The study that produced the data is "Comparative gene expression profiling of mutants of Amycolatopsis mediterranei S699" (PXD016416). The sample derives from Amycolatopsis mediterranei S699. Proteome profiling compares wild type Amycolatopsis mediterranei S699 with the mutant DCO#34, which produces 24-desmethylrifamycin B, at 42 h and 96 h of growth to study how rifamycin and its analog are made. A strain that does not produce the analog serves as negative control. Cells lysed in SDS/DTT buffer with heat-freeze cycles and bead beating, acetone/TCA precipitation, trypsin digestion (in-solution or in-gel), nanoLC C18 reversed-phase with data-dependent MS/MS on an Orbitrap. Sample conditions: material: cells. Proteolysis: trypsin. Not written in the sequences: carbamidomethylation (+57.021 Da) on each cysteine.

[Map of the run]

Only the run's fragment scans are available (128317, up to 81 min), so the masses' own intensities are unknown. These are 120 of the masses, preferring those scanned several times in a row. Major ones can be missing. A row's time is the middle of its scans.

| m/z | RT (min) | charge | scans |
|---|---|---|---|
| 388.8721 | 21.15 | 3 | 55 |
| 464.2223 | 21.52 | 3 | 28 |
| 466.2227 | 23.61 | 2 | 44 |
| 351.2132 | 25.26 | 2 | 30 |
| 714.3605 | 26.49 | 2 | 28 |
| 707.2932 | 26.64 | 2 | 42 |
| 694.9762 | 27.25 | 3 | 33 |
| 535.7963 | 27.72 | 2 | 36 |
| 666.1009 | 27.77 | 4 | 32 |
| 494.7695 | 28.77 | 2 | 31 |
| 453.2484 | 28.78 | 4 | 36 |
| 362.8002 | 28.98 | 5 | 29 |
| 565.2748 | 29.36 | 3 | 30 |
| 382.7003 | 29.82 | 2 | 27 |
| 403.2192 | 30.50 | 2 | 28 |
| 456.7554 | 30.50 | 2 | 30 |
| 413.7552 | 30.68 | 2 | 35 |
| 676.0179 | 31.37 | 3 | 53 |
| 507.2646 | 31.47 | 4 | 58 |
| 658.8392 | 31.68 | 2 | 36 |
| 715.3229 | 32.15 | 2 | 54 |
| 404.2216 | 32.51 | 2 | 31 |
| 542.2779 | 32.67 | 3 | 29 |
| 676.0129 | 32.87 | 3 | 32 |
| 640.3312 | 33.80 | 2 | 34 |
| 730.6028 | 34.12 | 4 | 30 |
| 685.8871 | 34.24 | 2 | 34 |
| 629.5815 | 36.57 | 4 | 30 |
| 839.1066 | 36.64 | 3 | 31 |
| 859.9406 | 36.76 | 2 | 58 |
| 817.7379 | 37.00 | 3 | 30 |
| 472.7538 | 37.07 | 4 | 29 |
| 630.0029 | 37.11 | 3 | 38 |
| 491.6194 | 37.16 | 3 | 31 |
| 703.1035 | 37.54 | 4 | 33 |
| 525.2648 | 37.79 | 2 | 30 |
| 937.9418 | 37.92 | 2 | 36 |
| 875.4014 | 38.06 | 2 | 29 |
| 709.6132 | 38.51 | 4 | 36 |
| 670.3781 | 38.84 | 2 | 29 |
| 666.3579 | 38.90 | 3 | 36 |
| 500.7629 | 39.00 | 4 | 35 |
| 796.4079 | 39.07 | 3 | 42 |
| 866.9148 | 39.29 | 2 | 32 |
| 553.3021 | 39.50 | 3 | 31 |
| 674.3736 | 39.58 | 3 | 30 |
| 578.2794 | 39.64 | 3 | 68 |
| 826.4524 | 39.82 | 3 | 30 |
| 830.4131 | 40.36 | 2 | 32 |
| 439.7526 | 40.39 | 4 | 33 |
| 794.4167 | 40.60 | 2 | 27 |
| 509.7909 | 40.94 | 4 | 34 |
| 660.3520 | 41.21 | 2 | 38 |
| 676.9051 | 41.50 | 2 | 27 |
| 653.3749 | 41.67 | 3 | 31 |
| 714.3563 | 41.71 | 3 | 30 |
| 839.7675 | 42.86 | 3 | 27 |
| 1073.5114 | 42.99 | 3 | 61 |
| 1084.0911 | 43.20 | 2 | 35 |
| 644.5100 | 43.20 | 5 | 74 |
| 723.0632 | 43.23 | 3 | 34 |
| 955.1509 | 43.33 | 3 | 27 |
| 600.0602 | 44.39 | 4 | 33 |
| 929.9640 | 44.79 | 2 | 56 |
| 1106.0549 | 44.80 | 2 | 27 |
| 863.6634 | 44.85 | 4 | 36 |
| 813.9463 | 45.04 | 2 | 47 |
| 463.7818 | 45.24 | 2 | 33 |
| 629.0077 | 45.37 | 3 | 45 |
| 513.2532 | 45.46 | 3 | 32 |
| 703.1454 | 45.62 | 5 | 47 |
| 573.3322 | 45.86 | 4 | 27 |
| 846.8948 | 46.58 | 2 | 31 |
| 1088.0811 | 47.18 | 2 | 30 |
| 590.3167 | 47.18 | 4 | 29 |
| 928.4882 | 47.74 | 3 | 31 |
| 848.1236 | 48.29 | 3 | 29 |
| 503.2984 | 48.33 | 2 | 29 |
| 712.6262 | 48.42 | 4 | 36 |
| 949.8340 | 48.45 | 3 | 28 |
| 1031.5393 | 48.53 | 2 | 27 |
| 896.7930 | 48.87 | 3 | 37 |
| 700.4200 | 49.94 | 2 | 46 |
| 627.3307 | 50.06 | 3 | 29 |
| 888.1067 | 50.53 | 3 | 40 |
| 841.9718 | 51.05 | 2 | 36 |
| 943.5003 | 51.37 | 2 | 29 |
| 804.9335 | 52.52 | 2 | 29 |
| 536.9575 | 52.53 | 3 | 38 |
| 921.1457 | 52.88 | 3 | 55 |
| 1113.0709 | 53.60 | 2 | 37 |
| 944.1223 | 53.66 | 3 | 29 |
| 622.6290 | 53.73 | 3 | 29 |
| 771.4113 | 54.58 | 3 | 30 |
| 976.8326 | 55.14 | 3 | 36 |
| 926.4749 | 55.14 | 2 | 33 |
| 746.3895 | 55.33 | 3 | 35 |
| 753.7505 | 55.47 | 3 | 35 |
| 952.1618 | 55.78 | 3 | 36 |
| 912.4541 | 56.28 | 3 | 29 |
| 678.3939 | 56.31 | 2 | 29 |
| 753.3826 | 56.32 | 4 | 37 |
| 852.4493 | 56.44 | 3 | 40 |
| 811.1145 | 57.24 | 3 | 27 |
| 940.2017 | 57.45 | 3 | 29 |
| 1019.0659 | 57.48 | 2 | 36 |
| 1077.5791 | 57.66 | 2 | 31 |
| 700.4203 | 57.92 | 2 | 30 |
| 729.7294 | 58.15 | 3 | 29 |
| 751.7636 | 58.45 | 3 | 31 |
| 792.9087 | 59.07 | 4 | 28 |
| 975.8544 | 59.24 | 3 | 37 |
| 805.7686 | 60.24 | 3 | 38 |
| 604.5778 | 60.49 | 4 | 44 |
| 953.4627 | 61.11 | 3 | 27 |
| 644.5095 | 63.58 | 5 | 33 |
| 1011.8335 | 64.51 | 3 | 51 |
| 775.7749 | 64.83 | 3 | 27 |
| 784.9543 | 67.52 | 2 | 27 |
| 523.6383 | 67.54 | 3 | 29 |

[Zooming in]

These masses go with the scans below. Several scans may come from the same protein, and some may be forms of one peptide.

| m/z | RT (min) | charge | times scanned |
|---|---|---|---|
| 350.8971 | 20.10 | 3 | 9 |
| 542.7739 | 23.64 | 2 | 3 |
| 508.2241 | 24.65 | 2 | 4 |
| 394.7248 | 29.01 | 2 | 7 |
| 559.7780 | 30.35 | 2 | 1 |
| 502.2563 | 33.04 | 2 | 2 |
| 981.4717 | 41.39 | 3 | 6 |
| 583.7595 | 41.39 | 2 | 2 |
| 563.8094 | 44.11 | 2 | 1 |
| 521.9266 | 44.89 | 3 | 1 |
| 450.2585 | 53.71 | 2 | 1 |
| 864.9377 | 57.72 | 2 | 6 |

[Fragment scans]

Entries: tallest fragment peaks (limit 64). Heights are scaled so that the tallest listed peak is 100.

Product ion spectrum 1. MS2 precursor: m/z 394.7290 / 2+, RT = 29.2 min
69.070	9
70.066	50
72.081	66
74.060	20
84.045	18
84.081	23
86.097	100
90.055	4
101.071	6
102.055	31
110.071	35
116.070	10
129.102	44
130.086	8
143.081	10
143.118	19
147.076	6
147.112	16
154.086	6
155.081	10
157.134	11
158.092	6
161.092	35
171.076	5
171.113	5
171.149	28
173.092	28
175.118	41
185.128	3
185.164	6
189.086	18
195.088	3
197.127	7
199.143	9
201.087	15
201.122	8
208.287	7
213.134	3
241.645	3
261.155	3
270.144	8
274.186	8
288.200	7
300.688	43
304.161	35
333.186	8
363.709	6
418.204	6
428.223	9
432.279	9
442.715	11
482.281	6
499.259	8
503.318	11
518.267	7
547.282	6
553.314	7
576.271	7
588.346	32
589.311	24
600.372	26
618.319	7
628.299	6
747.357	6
Ranked matches: {"TSPATLAK": 0.95}
Source protein: 3-hydroxyacyl-CoA dehydrogenase (RAM_40560, A0A9R0P5F4)
Peak labels:
L/I immonium	86.097
P immonium	70.066
y1-H2O	129.102
y6++	300.688
a2	161.092
y6	600.372
K-NH3 immonium	84.081
a1	74.060
b2	189.086
y1	147.112
y5	503.318
y4	432.279
y2-NH3	201.122
internal PAT	270.144
y1-NH3	130.086
b2-H2O	171.076

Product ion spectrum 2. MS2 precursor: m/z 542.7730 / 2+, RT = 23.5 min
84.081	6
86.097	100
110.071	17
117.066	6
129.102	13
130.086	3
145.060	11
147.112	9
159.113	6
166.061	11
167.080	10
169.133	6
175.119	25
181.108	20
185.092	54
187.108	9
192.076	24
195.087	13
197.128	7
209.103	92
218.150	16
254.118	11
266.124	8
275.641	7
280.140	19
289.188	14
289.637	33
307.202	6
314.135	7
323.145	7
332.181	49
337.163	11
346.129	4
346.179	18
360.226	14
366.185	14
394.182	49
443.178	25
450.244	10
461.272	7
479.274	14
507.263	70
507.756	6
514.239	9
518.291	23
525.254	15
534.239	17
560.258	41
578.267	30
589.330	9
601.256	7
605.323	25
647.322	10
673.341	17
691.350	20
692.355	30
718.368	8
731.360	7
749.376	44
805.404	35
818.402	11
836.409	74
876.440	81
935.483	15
Ranked matches: {"AHASESVIDR": 0.99}
Source protein: 3-hydroxyacyl-CoA dehydrogenase (RAM_40560, A0A9R0P5F4)
Peak labels:
L/I immonium	86.097
b2	209.103
y8	876.440
y7	805.404
y1	175.119
a2	181.108
b3	280.140
H immonium	110.071
y5	589.330
y6	718.368

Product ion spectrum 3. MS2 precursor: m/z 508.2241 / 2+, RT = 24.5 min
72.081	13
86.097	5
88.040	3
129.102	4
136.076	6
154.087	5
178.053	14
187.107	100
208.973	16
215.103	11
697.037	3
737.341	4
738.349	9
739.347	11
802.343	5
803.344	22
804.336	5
Ranked matches: unassigned

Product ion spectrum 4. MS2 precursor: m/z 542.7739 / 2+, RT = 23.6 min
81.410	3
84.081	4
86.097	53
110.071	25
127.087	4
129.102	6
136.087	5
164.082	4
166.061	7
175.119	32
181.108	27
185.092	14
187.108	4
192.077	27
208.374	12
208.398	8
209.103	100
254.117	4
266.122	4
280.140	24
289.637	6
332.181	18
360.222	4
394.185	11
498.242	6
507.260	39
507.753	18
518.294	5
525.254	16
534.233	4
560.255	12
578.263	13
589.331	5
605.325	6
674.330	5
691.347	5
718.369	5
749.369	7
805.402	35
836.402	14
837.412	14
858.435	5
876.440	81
The same precursor as scan 2 and at about the same time. The peaks in common include that scan's b2, b3, y1, y5, y6, y7 and y8.
Ranked matches: {"AHASESVIDR": 0.99}
Source protein: 3-hydroxyacyl-CoA dehydrogenase (RAM_40560, A0A9R0P5F4)
Peak labels:
b2	209.103
y8	876.440
L/I immonium	86.097
y7	805.402
y1	175.119
a2	181.108
H immonium	110.071
b3	280.140
y9-H2O++	498.242
y5	589.331
y8-H2O	858.435
y6	718.369
internal SV	187.108

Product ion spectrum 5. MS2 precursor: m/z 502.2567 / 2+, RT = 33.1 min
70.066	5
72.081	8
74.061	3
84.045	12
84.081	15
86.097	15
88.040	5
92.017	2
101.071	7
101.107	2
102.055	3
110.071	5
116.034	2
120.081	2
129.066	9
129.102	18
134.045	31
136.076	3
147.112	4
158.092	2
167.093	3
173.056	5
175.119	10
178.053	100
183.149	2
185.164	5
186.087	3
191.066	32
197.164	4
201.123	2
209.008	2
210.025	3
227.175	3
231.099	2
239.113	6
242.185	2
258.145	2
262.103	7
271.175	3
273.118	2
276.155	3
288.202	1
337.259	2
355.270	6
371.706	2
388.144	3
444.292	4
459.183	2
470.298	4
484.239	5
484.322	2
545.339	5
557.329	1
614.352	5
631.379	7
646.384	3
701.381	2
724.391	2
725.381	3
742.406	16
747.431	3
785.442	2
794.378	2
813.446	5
Ranked matches: no reliable match

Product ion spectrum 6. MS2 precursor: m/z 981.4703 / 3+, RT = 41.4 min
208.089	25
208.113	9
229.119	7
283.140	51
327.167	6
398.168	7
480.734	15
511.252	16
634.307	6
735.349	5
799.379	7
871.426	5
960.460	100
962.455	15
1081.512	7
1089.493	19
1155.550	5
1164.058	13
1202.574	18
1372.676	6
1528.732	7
Ranked matches: no confident match

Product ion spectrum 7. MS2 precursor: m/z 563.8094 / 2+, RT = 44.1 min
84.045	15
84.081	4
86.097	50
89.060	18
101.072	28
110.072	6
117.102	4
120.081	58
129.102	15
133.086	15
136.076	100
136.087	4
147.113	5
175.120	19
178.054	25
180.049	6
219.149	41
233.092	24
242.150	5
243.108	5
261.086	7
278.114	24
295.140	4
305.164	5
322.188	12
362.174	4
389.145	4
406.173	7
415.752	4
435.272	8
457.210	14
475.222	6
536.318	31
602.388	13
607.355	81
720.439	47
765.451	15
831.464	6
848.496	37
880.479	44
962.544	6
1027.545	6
Ranked matches: {"YNQLATIFR as its M+1 isotope": 0.90}
Peak labels:
Y immonium	136.076
y5	607.355
F immonium	120.081
L/I immonium	86.097
y6	720.439
y7	848.496
y4	536.318
Q immonium	101.072
b2	278.114
y1	175.120
Q-NH3 immonium	84.045
y2	322.188
y3	435.272
b3	406.173
b2-NH3	261.086
y8	962.544
y7-NH3	831.464
internal NQ	243.108
internal QL	242.150
y2-NH3	305.164
b3-NH3	389.145
y7-H2O++	415.752

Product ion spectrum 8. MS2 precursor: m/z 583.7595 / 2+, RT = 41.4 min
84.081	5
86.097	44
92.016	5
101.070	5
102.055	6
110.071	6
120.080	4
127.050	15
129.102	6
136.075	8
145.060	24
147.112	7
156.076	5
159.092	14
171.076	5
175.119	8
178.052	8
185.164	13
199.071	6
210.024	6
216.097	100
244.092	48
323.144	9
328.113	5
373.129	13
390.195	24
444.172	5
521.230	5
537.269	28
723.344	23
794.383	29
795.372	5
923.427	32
Ranked matches: {"GDAEFGAEQSR": 0.85, "another sequence or form": 0.15}
Source protein: GAF sensor protein (RAM_34815, A0A9R0P340)
Peak labels:
a3	216.097
b3	244.092
y8	923.427
y7	794.383
a2	145.060
b4	373.129
y1	175.119
E immonium	102.055
Q immonium	101.070
F immonium	120.080

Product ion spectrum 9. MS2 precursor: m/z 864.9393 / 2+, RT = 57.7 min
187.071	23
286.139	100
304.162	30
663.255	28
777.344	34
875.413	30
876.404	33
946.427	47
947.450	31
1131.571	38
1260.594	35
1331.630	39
Ranked matches: {"DAVLAEALAVLDEDER": 0.90}
Source protein: Methylthioribose-1-phosphate isomerase (mtnA, A0A9R0P3F2)
Peak labels:
b3	286.139
y7	875.413
y2	304.162
y5	663.255
b2	187.071

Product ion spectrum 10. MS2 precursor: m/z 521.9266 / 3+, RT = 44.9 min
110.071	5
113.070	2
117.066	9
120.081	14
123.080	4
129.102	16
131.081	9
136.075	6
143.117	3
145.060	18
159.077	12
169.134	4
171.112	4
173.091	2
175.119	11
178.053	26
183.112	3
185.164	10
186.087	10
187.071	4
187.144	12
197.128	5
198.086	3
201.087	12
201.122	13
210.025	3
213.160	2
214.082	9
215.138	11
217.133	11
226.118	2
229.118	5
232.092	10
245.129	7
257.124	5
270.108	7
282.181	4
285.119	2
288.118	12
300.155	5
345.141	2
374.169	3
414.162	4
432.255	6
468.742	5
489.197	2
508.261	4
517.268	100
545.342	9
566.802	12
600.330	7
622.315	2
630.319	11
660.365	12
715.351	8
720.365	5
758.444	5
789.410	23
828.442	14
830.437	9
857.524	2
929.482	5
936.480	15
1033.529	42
Ranked matches: {"SGSAEVPFEDLKER": 0.99}
Source protein: 3-hydroxyacyl-CoA dehydrogenase (RAM_40560, A0A9R0P5F4)
Peak labels:
y8++	517.268
y8	1033.529
y6	789.410
b2	145.060
y7	936.480
F immonium	120.081
internal EV-CO	201.122
y9++	566.802
internal AE	201.087
y5	660.365
internal SAE	288.118
internal SA	159.077
internal PF-CO	217.133
y1	175.119
b3	232.092
a2	117.066
y4	545.342
b3-H2O	214.082
internal SA-CO	131.081
internal SAE-H2O	270.108
internal PF	245.129
y3	432.255
y7++	468.742
internal EV	229.118
internal VP	197.128
internal AEV	300.155
b5-H2O	414.162
y8-H2O++	508.261
internal VP-CO	169.134
internal PFE	374.169
b4-H2O	285.119
y10-H2O++	622.315
internal GSAE	345.141
internal AE-CO	173.091
internal PFED	489.197

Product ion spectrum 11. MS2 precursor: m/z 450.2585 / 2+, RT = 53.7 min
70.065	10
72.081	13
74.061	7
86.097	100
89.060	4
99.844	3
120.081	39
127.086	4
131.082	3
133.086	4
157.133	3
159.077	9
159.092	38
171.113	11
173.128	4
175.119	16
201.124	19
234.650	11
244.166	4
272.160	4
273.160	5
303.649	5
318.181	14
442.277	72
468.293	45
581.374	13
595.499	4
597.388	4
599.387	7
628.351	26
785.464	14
Ranked matches: {"TGLWPGLR": 0.90}
Source protein: 3-hydroxyacyl-CoA dehydrogenase (RAM_40560, A0A9R0P5F4)
Peak labels:
L/I immonium	86.097
y4	442.277
W immonium	159.092
y5	628.351
y1	175.119
P immonium	70.065
b2	159.077
a1	74.061
a3	244.166
b3	272.160
a2	131.082
Likely interfering peptide: IGFLPPVR, charge 2, m/z 449.78; its peaks: b2 171.113, b3 318.181, y4 468.293, y5 581.374, y7 785.464

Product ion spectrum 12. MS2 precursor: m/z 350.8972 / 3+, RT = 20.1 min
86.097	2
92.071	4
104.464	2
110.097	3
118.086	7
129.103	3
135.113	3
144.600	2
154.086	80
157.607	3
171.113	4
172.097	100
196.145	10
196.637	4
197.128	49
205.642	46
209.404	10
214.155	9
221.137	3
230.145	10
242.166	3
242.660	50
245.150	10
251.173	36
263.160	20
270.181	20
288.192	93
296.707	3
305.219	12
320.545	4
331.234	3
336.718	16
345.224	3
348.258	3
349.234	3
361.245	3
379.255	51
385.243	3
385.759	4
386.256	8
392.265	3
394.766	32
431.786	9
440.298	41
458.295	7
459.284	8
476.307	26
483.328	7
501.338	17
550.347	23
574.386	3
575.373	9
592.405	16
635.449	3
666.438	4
Ranked matches: no peptide assigned

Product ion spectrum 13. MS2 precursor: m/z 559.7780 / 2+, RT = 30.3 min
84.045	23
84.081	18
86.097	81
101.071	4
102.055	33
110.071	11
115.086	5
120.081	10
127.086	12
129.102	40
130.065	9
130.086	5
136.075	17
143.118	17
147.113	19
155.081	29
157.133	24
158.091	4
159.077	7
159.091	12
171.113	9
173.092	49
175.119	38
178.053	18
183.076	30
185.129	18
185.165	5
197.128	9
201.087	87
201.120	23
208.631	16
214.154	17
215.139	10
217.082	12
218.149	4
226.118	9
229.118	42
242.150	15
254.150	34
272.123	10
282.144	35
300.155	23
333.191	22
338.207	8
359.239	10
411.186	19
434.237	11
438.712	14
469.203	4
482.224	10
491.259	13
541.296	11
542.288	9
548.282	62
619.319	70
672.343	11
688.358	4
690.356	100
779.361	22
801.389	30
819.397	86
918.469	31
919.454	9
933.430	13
Ranked matches: {"EAVEAAGGTWK": 0.99}
Source protein: 3-hydroxyacyl-CoA dehydrogenase (RAM_40560, A0A9R0P5F4)
Peak labels:
y7	690.356
b2	201.087
y8	819.397
y6	619.319
y5	548.282
a2	173.092
internal VE	229.118
y1-H2O	129.102
b3-H2O	282.144
a1	102.055
y9	918.469
y8-H2O	801.389
b2-H2O	183.076
b3	300.155
E-H2O immonium	84.045
y2	333.191
y1	147.113
b4-H2O	411.186
K-NH3 immonium	84.081
internal AV-CO	143.118
y4	491.259
W immonium	159.091
y7-H2O	672.343
y3	434.237
internal EAA	272.123
b5-H2O	482.224
internal AV	171.113
internal GT	159.077
y1-NH3	130.086

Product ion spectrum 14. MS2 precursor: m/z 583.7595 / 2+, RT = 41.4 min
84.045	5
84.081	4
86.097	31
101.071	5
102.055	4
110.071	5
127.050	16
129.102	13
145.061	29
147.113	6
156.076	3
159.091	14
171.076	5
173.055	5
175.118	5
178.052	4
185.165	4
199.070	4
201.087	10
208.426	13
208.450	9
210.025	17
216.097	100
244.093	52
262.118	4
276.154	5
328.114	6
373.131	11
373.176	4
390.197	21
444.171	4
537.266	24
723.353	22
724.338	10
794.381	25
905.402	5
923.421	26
The same precursor as scan 8 and at about the same time. The peaks in common include that scan's b3, b4, y1, y7 and y8.
Ranked matches: {"GDAEFGAEQSR": 0.90}
Source protein: GAF sensor protein (RAM_34815, A0A9R0P340)
Peak labels:
a3	216.097
b3	244.093
a2	145.061
y8	923.421
y7	794.381
b4	373.131
internal AE	201.087
Q immonium	101.071
y1	175.118
y8-H2O	905.402
E-H2O immonium	84.045
b2	173.055
y3-NH3	373.176
E immonium	102.055

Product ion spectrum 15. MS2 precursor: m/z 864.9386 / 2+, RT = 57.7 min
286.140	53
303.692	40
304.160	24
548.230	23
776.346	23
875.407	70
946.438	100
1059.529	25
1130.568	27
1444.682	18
The same precursor as scan 9 and at about the same time. The peaks in common include that scan's b3, y2 and y7.
Ranked matches: {"DAVLAEALAVLDEDER": 0.99}
Source protein: Methylthioribose-1-phosphate isomerase (mtnA, A0A9R0P3F2)
Peak labels:
y8	946.438
y7	875.407
b3	286.140
y10	1130.568
y9	1059.529
y2	304.160
y4	548.230
y6	776.346

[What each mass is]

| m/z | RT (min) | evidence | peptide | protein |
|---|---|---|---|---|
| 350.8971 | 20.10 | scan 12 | unassigned | - |
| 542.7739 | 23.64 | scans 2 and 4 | AHASESVIDR | 3-hydroxyacyl-CoA dehydrogenase (A0A9R0P5F4) |
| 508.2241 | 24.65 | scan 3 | unassigned | - |
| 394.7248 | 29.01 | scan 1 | TSPATLAK | 3-hydroxyacyl-CoA dehydrogenase (A0A9R0P5F4) |
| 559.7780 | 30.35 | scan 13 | EAVEAAGGTWK | 3-hydroxyacyl-CoA dehydrogenase (A0A9R0P5F4) |
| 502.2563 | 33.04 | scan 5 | unassigned | - |
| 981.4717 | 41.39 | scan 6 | unassigned | - |
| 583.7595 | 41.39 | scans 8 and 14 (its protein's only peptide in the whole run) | GDAEFGAEQSR | GAF sensor protein (A0A9R0P340) (rests on one peptide) |
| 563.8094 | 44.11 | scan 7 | YNQLATIFR as its M+1 isotope | - |
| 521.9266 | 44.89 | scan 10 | SGSAEVPFEDLKER | 3-hydroxyacyl-CoA dehydrogenase (A0A9R0P5F4) |
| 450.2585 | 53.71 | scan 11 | TGLWPGLR | 3-hydroxyacyl-CoA dehydrogenase (A0A9R0P5F4) |
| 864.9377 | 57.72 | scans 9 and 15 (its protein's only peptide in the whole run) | DAVLAEALAVLDEDER | mtnA (rests on one peptide) |

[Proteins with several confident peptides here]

- Scans 1, 2, 4, 10, 11 and 13: 5 peptides of 3-hydroxyacyl-CoA dehydrogenase (RAM_40560, A0A9R0P5F4). These scans cover residues 477-484, 565-585, 611-618 and 623-636 of its 723 residues.